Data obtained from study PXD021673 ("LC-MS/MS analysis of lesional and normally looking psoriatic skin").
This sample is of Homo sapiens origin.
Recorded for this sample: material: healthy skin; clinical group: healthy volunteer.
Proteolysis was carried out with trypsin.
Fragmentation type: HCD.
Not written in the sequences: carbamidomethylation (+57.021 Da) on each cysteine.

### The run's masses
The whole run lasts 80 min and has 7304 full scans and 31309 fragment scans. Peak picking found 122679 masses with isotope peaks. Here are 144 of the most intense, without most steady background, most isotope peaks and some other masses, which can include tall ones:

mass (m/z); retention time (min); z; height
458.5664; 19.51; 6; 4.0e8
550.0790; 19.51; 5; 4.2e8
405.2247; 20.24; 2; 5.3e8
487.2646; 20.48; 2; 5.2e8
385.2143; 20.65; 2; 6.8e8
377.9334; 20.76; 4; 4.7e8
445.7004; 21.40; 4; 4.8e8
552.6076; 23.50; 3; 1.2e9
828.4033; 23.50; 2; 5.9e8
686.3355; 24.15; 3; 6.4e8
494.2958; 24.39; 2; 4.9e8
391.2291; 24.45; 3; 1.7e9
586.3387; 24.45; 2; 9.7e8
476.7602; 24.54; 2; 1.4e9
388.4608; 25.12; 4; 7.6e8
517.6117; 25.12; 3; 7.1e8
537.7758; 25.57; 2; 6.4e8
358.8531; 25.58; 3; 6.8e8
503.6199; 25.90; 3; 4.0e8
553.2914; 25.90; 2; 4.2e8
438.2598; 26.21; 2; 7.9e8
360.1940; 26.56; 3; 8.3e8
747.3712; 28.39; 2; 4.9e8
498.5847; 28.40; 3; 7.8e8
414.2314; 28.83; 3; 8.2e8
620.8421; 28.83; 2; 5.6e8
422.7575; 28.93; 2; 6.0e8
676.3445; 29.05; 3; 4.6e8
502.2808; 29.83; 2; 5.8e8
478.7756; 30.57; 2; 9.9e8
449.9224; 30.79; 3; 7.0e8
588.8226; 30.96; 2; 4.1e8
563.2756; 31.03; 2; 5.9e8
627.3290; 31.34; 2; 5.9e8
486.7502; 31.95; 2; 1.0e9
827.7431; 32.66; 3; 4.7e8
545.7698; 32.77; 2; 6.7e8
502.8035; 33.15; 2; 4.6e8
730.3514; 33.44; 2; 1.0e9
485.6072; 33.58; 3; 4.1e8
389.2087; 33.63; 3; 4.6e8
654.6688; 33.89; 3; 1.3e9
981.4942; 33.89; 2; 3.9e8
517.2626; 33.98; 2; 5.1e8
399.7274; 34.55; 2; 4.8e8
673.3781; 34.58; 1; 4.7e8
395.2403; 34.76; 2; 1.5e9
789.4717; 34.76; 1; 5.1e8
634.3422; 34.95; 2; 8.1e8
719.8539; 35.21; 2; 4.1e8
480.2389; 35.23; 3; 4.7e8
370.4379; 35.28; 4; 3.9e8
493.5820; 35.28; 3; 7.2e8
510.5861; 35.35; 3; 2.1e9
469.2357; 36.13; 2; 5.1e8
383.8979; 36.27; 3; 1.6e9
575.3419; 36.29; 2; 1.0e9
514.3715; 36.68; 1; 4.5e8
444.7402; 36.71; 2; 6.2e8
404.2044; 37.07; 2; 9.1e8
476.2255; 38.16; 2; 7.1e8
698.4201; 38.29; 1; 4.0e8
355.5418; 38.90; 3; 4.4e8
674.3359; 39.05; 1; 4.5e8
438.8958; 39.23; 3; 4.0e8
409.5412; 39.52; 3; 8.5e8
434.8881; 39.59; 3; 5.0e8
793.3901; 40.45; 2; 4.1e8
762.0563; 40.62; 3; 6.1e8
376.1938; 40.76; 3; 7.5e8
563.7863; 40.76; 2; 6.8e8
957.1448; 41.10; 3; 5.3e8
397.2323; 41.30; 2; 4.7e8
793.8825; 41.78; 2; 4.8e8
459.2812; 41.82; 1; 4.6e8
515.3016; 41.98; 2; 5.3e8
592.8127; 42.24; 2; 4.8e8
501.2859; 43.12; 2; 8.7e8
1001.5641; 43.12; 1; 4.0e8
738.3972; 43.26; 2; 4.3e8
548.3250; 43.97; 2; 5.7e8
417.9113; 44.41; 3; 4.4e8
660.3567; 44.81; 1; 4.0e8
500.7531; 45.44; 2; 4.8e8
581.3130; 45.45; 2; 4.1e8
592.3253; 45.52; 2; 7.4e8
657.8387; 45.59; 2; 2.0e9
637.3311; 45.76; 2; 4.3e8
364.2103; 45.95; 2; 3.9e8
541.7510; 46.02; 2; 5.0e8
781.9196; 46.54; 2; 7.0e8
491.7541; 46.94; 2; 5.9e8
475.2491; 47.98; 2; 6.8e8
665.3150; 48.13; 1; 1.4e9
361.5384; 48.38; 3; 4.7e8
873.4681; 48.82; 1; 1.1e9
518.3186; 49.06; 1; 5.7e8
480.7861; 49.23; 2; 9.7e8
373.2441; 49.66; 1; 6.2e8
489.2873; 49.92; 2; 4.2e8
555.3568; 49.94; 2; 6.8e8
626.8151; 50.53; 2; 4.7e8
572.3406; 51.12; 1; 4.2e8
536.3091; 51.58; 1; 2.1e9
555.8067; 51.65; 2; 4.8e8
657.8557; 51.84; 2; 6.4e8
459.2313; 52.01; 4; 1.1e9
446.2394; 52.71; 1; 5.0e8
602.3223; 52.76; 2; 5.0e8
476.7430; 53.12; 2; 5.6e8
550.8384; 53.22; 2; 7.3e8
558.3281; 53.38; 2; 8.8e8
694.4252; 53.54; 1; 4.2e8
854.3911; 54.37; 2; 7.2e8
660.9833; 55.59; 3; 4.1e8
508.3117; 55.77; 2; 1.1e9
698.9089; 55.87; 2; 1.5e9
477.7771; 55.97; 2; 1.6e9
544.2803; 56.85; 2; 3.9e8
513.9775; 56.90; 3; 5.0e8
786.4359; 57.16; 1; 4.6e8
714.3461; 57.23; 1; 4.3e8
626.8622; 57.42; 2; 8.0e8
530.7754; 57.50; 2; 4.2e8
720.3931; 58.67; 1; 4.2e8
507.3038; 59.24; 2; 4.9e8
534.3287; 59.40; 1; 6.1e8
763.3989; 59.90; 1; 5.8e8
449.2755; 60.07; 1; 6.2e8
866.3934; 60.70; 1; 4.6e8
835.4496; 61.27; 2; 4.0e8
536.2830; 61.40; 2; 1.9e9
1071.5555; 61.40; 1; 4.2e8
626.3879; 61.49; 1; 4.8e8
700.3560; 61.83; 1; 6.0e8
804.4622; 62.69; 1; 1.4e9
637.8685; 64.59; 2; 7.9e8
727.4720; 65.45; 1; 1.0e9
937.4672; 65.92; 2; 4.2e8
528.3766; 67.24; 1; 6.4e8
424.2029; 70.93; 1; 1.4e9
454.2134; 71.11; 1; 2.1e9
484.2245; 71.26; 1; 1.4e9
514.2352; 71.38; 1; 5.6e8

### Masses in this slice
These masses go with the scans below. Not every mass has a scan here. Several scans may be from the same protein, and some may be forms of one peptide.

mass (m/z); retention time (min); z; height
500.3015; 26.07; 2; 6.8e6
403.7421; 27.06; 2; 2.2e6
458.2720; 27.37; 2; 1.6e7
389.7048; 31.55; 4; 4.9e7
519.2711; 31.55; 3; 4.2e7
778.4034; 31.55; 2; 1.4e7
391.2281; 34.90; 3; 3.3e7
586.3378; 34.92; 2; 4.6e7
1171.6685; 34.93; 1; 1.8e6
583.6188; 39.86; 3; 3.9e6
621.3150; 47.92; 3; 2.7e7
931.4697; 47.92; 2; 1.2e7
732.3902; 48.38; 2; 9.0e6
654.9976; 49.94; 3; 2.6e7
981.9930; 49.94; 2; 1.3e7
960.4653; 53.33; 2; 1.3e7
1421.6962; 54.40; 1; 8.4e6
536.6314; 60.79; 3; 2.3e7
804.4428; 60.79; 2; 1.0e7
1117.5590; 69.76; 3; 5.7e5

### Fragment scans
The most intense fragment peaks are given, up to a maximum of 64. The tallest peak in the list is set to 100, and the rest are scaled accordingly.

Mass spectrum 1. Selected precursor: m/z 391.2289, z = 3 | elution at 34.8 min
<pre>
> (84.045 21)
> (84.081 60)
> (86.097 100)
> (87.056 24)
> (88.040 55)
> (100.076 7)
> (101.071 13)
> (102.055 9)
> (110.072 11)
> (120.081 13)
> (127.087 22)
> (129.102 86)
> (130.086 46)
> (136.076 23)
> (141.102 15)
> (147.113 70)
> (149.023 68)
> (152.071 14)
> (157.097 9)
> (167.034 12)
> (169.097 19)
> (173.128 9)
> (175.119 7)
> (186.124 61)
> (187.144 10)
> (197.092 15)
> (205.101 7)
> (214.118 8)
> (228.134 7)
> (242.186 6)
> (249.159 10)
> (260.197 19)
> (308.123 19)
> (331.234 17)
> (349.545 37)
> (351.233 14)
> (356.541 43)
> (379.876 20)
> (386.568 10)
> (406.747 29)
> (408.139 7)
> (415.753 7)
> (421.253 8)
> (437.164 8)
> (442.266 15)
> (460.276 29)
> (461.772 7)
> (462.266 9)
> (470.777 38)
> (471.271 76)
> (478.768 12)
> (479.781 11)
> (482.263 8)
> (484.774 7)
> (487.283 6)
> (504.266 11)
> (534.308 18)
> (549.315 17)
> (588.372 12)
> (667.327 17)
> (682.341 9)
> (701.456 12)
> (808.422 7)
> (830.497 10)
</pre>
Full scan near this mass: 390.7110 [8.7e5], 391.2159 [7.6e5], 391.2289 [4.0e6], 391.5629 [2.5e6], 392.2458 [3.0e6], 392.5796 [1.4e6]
Top candidate: NVQELKEAIK
Confidence: 0.99
Fragment assignments: {"immonium E-H2O": 84.045, "immonium K-NH3": 84.081, "immonium L/I": 86.097, "a1": 87.056, "immonium Q": 101.071, "immonium E": 102.055, "y1-H2O": 129.102, "y1-NH3": 130.086, "y1": 147.113, "a2": 186.124, "b2-NH3": 197.092, "b2": 214.118, "VQ internal": 228.134, "y2-H2O": 242.186, "y2": 260.197, "y3": 331.234, "y6++": 351.233, "y7-H2O++": 406.747, "y7++": 415.753, "y4-H2O": 442.266, "y4": 460.276, "y8-H2O++": 470.777, "y8-NH3++": 471.271, "y8++": 479.781, "y5": 588.372, "y6": 701.456, "y7": 830.497}

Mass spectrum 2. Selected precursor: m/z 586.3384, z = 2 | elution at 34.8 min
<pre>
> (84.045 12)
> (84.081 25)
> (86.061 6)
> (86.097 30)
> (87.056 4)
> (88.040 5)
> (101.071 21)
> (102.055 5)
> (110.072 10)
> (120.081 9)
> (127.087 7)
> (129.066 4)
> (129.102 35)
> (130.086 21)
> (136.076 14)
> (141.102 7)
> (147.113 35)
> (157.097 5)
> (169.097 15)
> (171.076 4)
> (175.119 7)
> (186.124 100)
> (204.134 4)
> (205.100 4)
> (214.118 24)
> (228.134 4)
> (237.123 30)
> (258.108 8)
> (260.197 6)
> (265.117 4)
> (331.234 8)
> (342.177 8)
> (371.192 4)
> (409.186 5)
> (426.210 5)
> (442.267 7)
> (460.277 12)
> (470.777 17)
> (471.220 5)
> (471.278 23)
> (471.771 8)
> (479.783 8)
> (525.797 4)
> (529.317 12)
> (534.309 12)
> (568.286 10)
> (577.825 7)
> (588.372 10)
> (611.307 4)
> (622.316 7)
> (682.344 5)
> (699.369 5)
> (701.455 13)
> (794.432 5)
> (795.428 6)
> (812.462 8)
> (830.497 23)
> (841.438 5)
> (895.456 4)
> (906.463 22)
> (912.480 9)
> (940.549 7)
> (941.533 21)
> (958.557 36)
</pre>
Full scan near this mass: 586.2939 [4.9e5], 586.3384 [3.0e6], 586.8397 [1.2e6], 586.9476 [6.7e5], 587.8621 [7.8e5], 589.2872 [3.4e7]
The same neutral mass as scan 1, in a different charge state and at about the same time. Recurring here: scan 1's y1, y2, y3, y4, y5, y6, y7 and y8++.
Top candidate: NVQELKEAIK
Confidence: 0.99
Fragment assignments: {"immonium E-H2O": 84.045, "immonium K-NH3": 84.081, "immonium L/I": 86.097, "a1": 87.056, "immonium Q": 101.071, "immonium E": 102.055, "y1-H2O": 129.102, "y1-NH3": 130.086, "y1": 147.113, "a2": 186.124, "b2": 214.118, "VQ internal": 228.134, "QE internal": 258.108, "y2": 260.197, "y3": 331.234, "b3": 342.177, "QEL internal": 371.192, "y4-H2O": 442.267, "y4": 460.277, "y8-H2O++": 470.777, "b4": 471.220, "y8++": 479.783, "y9++": 529.317, "prec-NH3++": 577.825, "y5": 588.372, "y6": 701.455, "y7": 830.497, "b7": 841.438, "b8-NH3": 895.456, "b8": 912.480, "y8-H2O": 940.549, "y8-NH3": 941.533, "y8": 958.557}

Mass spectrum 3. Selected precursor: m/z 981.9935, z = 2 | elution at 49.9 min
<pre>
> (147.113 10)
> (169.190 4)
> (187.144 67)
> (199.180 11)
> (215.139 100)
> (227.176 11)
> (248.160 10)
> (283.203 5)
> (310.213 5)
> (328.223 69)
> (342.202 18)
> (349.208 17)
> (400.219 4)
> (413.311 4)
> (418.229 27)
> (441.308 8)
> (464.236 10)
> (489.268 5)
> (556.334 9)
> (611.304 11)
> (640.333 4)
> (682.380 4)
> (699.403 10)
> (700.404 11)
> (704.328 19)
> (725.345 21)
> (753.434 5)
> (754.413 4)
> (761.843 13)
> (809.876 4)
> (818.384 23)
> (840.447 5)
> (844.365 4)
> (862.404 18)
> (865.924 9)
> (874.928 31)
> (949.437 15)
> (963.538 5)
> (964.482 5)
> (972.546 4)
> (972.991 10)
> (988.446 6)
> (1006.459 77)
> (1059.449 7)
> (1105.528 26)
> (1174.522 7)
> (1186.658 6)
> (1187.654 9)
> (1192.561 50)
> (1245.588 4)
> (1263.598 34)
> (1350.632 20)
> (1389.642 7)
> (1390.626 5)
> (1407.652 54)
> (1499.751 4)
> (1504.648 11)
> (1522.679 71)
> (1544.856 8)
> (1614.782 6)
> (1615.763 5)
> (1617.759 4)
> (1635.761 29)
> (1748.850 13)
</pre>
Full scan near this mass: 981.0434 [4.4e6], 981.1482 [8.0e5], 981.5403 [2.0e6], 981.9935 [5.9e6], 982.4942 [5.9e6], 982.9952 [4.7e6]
Top candidate: TILLDGSASVGSHNFDTTK
Confidence: 0.99
Fragment assignments: {"y1": 147.113, "a2": 187.144, "IL-CO internal": 199.180, "b2": 215.139, "IL internal": 227.176, "y2": 248.160, "b3-H2O": 310.213, "b3": 328.223, "LLD internal": 342.202, "y3": 349.208, "a4": 413.311, "b4": 441.308, "y4": 464.236, "b5": 556.334, "y5": 611.304, "b7-H2O": 682.380, "y14++": 704.328, "y6": 725.345, "y15++": 761.843, "y16-NH3++": 809.876, "y16++": 818.384, "b9-H2O": 840.447, "y7": 862.404, "y17-H2O++": 865.924, "y17++": 874.928, "y8": 949.437, "prec-H2O++": 972.991, "y9-H2O": 988.446, "y9": 1006.459, "y10": 1105.528, "y11": 1192.561, "y12-H2O": 1245.588, "y12": 1263.598, "y13": 1350.632, "y14-H2O": 1389.642, "y14-NH3": 1390.626, "y14": 1407.652, "b15": 1499.751, "y15": 1522.679, "b16": 1614.782, "y16-H2O": 1617.759, "y16": 1635.761, "y17": 1748.850}

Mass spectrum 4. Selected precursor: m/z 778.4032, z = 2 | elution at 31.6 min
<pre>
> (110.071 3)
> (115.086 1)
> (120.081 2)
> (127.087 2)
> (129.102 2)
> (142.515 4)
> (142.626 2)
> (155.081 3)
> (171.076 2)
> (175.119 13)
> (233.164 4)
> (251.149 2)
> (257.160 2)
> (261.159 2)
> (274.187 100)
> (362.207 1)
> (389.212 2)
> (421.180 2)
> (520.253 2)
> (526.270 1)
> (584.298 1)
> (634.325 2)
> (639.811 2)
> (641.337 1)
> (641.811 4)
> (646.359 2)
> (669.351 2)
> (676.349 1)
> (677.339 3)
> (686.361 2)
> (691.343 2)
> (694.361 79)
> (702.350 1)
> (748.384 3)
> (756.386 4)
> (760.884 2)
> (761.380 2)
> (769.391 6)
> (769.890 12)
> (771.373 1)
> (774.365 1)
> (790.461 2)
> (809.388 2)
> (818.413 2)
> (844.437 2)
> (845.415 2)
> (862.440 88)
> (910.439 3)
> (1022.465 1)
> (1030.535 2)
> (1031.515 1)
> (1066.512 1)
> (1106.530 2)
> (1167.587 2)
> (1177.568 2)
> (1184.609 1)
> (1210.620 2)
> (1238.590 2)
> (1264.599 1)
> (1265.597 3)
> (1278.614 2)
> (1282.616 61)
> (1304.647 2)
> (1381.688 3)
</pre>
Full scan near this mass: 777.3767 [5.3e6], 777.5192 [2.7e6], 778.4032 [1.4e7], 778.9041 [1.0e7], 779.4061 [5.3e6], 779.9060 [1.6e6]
Top candidate: FLTAGRTDPAHDVR
Confidence: 0.99
Fragment assignments: {"immonium H": 110.071, "immonium F": 120.081, "y1": 175.119, "a2": 233.164, "y2-NH3": 257.160, "b2": 261.159, "y2": 274.187, "b3": 362.207, "y3": 389.212, "DPAH internal": 421.180, "PAHDV internal": 520.253, "y4": 526.270, "b11++": 584.298, "y12-NH3++": 639.811, "b12++": 641.811, "b6": 646.359, "y6-H2O": 676.349, "y6-NH3": 677.339, "b13++": 691.343, "y6": 694.361, "prec-H2O++": 769.391, "prec-NH3++": 769.890, "y7": 809.388, "b8-H2O": 844.437, "b8-NH3": 845.415, "b8": 862.440, "y8": 910.439, "b10": 1030.535, "y10-NH3": 1106.530, "b11": 1167.587, "y11-NH3": 1177.568, "b12-H2O": 1264.599, "b12-NH3": 1265.597, "y12-NH3": 1278.614, "b12": 1282.616, "b13": 1381.688}

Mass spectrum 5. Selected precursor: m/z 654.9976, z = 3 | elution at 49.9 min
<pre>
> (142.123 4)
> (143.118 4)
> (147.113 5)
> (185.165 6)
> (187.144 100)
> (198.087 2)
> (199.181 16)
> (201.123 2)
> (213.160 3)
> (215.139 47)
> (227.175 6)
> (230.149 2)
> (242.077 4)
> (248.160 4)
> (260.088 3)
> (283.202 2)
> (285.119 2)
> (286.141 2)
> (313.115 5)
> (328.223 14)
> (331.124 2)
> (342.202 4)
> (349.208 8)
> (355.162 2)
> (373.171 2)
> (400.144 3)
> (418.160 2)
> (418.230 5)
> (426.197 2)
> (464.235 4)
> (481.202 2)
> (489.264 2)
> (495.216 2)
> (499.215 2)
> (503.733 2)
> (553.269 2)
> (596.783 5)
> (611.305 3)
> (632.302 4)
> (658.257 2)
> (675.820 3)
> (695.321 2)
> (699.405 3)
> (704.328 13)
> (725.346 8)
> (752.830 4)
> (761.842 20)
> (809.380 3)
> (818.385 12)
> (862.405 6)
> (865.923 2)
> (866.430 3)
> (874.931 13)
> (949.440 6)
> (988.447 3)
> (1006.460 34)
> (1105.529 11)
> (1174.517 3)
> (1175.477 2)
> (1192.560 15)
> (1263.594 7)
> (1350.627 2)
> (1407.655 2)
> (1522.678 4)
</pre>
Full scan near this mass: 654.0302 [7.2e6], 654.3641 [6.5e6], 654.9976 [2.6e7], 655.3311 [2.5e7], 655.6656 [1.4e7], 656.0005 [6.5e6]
Same neutral mass as scan 3, at another charge and at about the same time. Recurring here: that scan's y12, y13, y14, y14++, y15, y15++, y16++ and y17++.
Top candidate: TILLDGSASVGSHNFDTTK
Confidence: 0.99
Fragment assignments: {"y1": 147.113, "a2": 187.144, "IL-CO internal": 199.181, "b2": 215.139, "IL internal": 227.175, "y2-H2O": 230.149, "DGS-H2O internal": 242.077, "y2": 248.160, "DGS internal": 260.088, "LDG internal": 286.141, "b3": 328.223, "DGSA internal": 331.124, "LLD internal": 342.202, "y3": 349.208, "LDGS internal": 373.171, "y4": 464.235, "y9-NH3++": 495.216, "y9++": 503.733, "y10++": 553.269, "y11++": 596.783, "y5": 611.305, "y12++": 632.302, "y13++": 675.820, "y14-H2O++": 695.321, "y14++": 704.328, "y6": 725.346, "y15-H2O++": 752.830, "y15++": 761.842, "y16-H2O++": 809.380, "y16++": 818.385, "y7": 862.405, "y17-H2O++": 865.923, "y17-H2O++ M+1": 866.430, "y17++": 874.931, "y8": 949.440, "y9-H2O": 988.447, "y9": 1006.460, "y10": 1105.529, "y11": 1192.560, "y12": 1263.594, "y13": 1350.627, "y14": 1407.655, "y15": 1522.678}

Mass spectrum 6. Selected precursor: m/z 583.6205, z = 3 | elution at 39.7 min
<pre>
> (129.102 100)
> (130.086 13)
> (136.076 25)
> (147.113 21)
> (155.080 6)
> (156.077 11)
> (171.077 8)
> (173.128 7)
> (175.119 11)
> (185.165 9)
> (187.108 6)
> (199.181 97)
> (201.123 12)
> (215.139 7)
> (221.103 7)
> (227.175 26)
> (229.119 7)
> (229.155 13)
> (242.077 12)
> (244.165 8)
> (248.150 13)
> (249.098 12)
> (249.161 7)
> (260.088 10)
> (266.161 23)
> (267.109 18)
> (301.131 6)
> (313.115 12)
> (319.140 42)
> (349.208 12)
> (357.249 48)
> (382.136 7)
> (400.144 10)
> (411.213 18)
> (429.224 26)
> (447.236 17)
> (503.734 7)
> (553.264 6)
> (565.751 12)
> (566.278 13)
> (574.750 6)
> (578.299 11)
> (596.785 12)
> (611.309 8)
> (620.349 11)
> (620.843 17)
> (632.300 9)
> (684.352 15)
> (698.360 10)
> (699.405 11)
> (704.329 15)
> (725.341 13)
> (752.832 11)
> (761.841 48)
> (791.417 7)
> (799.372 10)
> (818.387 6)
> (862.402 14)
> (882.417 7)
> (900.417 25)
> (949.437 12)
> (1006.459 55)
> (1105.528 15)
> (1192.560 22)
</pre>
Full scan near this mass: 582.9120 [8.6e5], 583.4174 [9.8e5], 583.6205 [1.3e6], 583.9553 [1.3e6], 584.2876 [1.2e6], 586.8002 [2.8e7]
Compared with scan 5, the neutral mass is about 214.13 Da lighter. Shared peaks include that scan's y10, y10++, y11, y11++, y12++, y14++, y15++ and y16++.
Top candidate: LLDGSASVGSHNFDTTK
Confidence: 0.99
Fragment assignments: {"y1-H2O": 129.102, "y1-NH3": 130.086, "y1": 147.113, "a2": 199.181, "b2": 227.175, "DGS-H2O internal": 242.077, "DGS internal": 260.088, "y3": 349.208, "y9++": 503.734, "y10++": 553.264, "y11++": 596.785, "y5": 611.309, "y12++": 632.300, "y14++": 704.329, "y6": 725.341, "y15-H2O++": 752.832, "y15++": 761.841, "y16++": 818.387, "y7": 862.402, "y8": 949.437, "y9": 1006.459, "y10": 1105.528, "y11": 1192.560}

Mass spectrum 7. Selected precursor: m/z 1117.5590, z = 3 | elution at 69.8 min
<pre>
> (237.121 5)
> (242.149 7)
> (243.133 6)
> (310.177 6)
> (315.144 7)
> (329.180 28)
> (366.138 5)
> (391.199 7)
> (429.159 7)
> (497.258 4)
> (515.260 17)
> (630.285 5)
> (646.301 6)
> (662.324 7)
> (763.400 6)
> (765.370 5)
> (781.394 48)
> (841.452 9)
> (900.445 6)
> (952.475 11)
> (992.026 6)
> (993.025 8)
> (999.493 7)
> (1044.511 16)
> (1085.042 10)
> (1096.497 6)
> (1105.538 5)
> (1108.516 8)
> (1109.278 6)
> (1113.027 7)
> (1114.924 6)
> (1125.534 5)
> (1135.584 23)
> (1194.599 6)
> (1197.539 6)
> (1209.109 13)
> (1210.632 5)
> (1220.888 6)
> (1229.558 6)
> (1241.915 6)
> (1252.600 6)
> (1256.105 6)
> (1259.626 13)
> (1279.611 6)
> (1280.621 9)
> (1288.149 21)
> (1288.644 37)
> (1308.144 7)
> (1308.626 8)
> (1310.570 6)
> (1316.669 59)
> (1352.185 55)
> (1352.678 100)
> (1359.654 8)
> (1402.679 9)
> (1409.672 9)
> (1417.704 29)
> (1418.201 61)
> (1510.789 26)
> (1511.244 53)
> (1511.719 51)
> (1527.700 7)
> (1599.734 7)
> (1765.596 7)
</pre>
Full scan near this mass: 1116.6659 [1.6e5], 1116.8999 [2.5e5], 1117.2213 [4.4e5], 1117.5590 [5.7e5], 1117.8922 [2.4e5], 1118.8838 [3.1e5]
Top candidate: SLQWMAGGTFTGEALQYTRDQLLPPSPNNR picked at isotope +2
Confidence: 0.90
Fragment assignments: {"b3": 329.180, "y7++": 391.199, "b4-H2O": 497.258, "b4": 515.260, "b5": 646.301, "y7": 781.394, "y17++": 992.026, "y19++": 1085.042, "y20++": 1135.584, "y21++": 1209.109, "y22++": 1259.626, "y23-NH3++": 1279.611, "y23++": 1288.149, "y23++ M+1": 1288.644, "y24-NH3++": 1308.144, "y24++": 1316.669, "y25++": 1352.185, "y25++ M+1": 1352.678, "y26++": 1417.704, "y26++ M+1": 1418.201}

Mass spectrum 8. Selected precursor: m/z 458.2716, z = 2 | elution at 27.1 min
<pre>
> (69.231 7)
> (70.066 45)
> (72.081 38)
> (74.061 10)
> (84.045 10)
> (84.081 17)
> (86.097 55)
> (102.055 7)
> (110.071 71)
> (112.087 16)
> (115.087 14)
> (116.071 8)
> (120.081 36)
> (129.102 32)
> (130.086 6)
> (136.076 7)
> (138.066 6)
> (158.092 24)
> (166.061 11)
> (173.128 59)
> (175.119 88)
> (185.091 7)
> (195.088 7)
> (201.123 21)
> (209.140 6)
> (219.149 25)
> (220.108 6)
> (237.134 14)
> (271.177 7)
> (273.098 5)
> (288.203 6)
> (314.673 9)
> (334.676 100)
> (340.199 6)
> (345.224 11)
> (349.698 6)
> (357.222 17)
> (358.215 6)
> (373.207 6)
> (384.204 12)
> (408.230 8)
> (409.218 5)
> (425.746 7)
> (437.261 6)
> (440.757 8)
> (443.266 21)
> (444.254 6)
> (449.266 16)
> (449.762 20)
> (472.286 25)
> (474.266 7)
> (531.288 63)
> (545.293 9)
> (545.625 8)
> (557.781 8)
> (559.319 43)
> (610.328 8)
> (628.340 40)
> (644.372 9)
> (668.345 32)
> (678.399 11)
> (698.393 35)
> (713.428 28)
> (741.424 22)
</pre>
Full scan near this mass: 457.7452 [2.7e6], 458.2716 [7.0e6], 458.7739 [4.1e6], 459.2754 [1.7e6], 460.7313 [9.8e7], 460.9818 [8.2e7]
Top candidate: SLRSPSIR
Confidence: 0.98
Fragment assignments: {"immonium P": 70.066, "immonium L/I": 86.097, "immonium R-NH3": 112.087, "y1-NH3": 158.092, "a2": 173.128, "y1": 175.119, "SP internal": 185.091, "b2": 201.123, "y2-NH3": 271.177, "y2": 288.203, "b6++": 314.673, "b3-NH3": 340.199, "y6-NH3++": 349.698, "b3": 357.222, "y6++": 358.215, "b4": 444.254, "prec-H2O++": 449.266, "prec-NH3++": 449.762, "y4": 472.286, "y5": 559.319, "b6-H2O": 610.328, "b6": 628.340, "y6-NH3": 698.393, "a7": 713.428, "b7": 741.424}

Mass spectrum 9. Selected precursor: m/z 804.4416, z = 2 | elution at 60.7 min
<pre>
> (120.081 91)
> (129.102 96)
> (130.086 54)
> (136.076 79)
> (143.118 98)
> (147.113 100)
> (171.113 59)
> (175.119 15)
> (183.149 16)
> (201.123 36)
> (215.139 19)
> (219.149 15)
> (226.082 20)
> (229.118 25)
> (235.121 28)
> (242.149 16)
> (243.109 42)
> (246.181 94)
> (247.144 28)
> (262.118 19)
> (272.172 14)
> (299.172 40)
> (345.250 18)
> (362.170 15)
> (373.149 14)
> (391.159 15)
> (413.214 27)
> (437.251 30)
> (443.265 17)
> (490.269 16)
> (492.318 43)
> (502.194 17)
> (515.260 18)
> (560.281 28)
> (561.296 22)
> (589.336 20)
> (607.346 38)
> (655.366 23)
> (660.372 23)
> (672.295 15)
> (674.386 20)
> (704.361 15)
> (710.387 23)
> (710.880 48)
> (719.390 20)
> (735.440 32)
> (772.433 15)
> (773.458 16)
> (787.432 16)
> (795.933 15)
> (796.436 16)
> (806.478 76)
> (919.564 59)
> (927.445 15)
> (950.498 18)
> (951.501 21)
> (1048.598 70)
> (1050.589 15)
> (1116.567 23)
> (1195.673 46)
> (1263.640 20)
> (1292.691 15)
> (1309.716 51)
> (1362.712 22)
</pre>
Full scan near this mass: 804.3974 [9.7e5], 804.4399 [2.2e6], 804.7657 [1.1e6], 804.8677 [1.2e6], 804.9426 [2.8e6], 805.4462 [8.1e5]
Top candidate: GLQNFEIAKDFVVK
Confidence: 0.99
Fragment assignments: {"immonium F": 120.081, "y1-H2O": 129.102, "y1-NH3": 130.086, "a2": 143.118, "y1": 147.113, "b2": 171.113, "FV-CO internal": 219.149, "LQ internal": 242.149, "QN internal": 243.109, "y2": 246.181, "FV internal": 247.144, "NF internal": 262.118, "b3": 299.172, "y3": 345.250, "DFV internal": 362.170, "NFE-H2O internal": 373.149, "NFE internal": 391.159, "b4": 413.214, "KDFV internal": 490.269, "y4": 492.318, "b5": 560.281, "y5-H2O": 589.336, "y5": 607.346, "y11++": 655.366, "b6-NH3": 672.295, "y12-H2O++": 710.387, "y12-NH3++": 710.880, "y12++": 719.390, "y6": 735.440, "prec-NH3++": 795.933, "prec-NH3++ M+1": 796.436, "y7": 806.478, "y8": 919.564, "y9": 1048.598, "b10": 1116.567, "y10": 1195.673, "b11": 1263.640, "y11-NH3": 1292.691, "y11": 1309.716, "b12": 1362.712}

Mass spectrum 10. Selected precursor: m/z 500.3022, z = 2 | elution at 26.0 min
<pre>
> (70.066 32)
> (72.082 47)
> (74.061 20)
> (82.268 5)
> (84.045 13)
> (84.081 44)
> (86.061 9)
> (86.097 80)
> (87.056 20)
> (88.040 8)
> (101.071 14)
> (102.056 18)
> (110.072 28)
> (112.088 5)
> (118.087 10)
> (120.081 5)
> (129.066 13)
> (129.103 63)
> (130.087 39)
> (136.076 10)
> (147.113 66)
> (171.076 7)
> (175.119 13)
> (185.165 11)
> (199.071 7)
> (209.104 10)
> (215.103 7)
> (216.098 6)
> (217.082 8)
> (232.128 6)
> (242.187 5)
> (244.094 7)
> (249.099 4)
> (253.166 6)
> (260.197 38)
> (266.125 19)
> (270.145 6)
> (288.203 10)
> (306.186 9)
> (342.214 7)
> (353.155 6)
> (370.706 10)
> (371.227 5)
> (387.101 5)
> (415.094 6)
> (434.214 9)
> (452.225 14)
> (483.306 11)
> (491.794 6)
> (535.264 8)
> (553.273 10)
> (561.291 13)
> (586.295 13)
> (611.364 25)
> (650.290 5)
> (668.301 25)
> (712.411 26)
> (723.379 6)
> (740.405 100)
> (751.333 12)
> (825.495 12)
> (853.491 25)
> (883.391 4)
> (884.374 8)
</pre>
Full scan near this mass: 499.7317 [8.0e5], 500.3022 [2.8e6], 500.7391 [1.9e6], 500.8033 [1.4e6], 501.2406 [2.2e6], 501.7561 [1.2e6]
Top candidate: IRNVQELK
Confidence: 0.95
Fragment assignments: {"immonium V": 72.082, "immonium E-H2O": 84.045, "immonium K-NH3": 84.081, "immonium L/I": 86.097, "immonium N": 87.056, "immonium Q": 101.071, "immonium E": 102.056, "immonium R-NH3": 112.088, "y1-H2O": 129.103, "y1-NH3": 130.087, "y1": 147.113, "y2-H2O": 242.187, "b2-NH3": 253.166, "y2": 260.197, "b5++": 306.186, "b6++": 370.706, "y3-H2O": 371.227, "b4": 483.306, "prec-NH3++": 491.794, "b5": 611.364, "a6": 712.411, "b6-NH3": 723.379, "b6": 740.405, "a7": 825.495, "b7": 853.491}

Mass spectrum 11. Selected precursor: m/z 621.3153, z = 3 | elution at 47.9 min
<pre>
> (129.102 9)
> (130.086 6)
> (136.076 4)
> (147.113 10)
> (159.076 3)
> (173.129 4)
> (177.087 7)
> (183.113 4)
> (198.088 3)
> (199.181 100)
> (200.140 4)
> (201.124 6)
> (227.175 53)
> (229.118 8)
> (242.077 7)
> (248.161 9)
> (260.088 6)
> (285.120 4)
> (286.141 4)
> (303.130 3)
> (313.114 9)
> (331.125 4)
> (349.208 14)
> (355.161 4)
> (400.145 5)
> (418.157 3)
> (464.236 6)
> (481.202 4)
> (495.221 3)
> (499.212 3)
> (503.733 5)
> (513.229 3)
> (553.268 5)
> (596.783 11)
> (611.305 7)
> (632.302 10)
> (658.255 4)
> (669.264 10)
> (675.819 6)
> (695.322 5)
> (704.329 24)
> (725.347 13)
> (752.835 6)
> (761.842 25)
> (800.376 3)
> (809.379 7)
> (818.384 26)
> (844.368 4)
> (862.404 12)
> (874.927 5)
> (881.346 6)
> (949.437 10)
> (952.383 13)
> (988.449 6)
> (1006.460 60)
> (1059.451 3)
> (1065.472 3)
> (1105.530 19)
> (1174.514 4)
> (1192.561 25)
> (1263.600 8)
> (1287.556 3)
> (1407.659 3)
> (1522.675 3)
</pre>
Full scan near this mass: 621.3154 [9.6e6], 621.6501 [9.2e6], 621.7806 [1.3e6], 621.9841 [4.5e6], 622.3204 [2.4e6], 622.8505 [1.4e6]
Relative to scan 5, the neutral mass is about 101.05 Da lighter. The peaks in common include that scan's y12++, y13++, y14, y14++, y15, y15++, y16++ and y17++. Moved by the same mass: that scan's b3 to 227.175 (b2 here).
Top candidate: ILLDGSASVGSHNFDTTK
Confidence: 0.99
Fragment assignments: {"y1-H2O": 129.102, "y1-NH3": 130.086, "y1": 147.113, "SA internal": 159.076, "a2": 199.181, "LD-CO internal": 201.124, "b2": 227.175, "LD internal": 229.118, "DGS-H2O internal": 242.077, "y2": 248.161, "DGS internal": 260.088, "LDG internal": 286.141, "GSAS internal": 303.130, "DGSA internal": 331.125, "y3": 349.208, "y4": 464.236, "y9-NH3++": 495.221, "y9++": 503.733, "y10++": 553.268, "y11++": 596.783, "y5": 611.305, "y12++": 632.302, "y13++": 675.819, "y14-H2O++": 695.322, "y14++": 704.329, "y6": 725.347, "y15-H2O++": 752.835, "y15++": 761.842, "y16-H2O++": 809.379, "y16++": 818.384, "y7": 862.404, "y17++": 874.927, "y8": 949.437, "y9-H2O": 988.449, "y9": 1006.460, "y10": 1105.530, "y11": 1192.561, "y12": 1263.600, "y14": 1407.659, "y15": 1522.675}

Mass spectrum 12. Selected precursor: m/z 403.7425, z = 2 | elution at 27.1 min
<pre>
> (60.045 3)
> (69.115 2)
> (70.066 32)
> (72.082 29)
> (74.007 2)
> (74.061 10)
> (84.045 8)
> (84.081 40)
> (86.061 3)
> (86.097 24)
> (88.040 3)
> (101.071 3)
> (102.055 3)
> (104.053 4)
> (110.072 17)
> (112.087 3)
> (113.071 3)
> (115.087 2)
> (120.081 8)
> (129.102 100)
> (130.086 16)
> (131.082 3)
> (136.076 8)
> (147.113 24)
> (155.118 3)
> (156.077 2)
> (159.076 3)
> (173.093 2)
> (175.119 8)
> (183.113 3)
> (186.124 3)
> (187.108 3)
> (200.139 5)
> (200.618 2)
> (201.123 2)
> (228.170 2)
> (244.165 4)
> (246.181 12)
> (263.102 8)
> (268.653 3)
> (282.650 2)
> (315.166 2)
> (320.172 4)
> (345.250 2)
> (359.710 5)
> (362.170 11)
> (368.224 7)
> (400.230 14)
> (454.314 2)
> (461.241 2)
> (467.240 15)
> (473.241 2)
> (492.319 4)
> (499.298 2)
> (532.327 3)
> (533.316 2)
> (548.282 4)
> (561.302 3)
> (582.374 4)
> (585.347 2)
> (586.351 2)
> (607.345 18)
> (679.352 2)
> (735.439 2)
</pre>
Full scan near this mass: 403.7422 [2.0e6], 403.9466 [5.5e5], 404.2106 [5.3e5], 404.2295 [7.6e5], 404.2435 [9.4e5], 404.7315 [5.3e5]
Against scan 9, this peptide measures about 801.40 Da lighter. Shared peaks include scan 9's y1, y2, y3, y4, y5 and y6. Moved by the same mass: scan 9's b10 to 315.166 (b3 here), b12 to 561.302 (b5 here).
Top candidate: AKDFVVK
Confidence: 0.99
Fragment assignments: {"immonium V": 72.082, "immonium K-NH3": 84.081, "immonium D": 88.040, "immonium F": 120.081, "y1-H2O": 129.102, "y1-NH3": 130.086, "y1": 147.113, "b2-NH3": 183.113, "b2": 200.139, "y2-H2O": 228.170, "y2": 246.181, "b3": 315.166, "y3": 345.250, "y6-NH3++": 359.710, "DFV internal": 362.170, "y6++": 368.224, "DFVV internal": 461.241, "y4": 492.319, "b5": 561.302, "y5": 607.345, "y6": 735.439}

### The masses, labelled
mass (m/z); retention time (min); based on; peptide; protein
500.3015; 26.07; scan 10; IRNVQELK; COL6A1
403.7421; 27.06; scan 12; AKDFVVK; COL6A1
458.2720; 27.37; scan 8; SLRSPSIR; COL6A1
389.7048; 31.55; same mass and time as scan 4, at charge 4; FLTAGRTDPAHDVR; COL6A1
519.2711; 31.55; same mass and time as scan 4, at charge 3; FLTAGRTDPAHDVR; COL6A1
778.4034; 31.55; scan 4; FLTAGRTDPAHDVR; COL6A1
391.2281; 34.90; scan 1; NVQELKEAIK; COL6A1
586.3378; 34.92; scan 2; NVQELKEAIK; COL6A1
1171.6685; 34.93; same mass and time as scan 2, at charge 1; NVQELKEAIK; COL6A1
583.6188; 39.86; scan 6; LLDGSASVGSHNFDTTK; COL6A1
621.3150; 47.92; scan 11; ILLDGSASVGSHNFDTTK; COL6A1
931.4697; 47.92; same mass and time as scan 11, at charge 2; ILLDGSASVGSHNFDTTK; COL6A1
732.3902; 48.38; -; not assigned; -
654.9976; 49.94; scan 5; TILLDGSASVGSHNFDTTK; COL6A1
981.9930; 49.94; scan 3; TILLDGSASVGSHNFDTTK; COL6A1
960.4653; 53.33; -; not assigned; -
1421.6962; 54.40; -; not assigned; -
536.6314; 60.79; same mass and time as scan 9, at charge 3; GLQNFEIAKDFVVK; COL6A1
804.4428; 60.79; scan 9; GLQNFEIAKDFVVK; COL6A1
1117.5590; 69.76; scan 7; SLQWMAGGTFTGEALQYTRDQLLPPSPNNR picked at isotope +2; COL6A1

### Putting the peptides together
- Scans 1, 2, 3, 4, 5, 6, 7, 8, 9, 10, 11 and 12: 10 peptides of Collagen alpha-1(VI) chain (COL6A1, P12109). These scans cover residues 627-640, 675-722, 831-849 and 859-872 of its 1028 residues.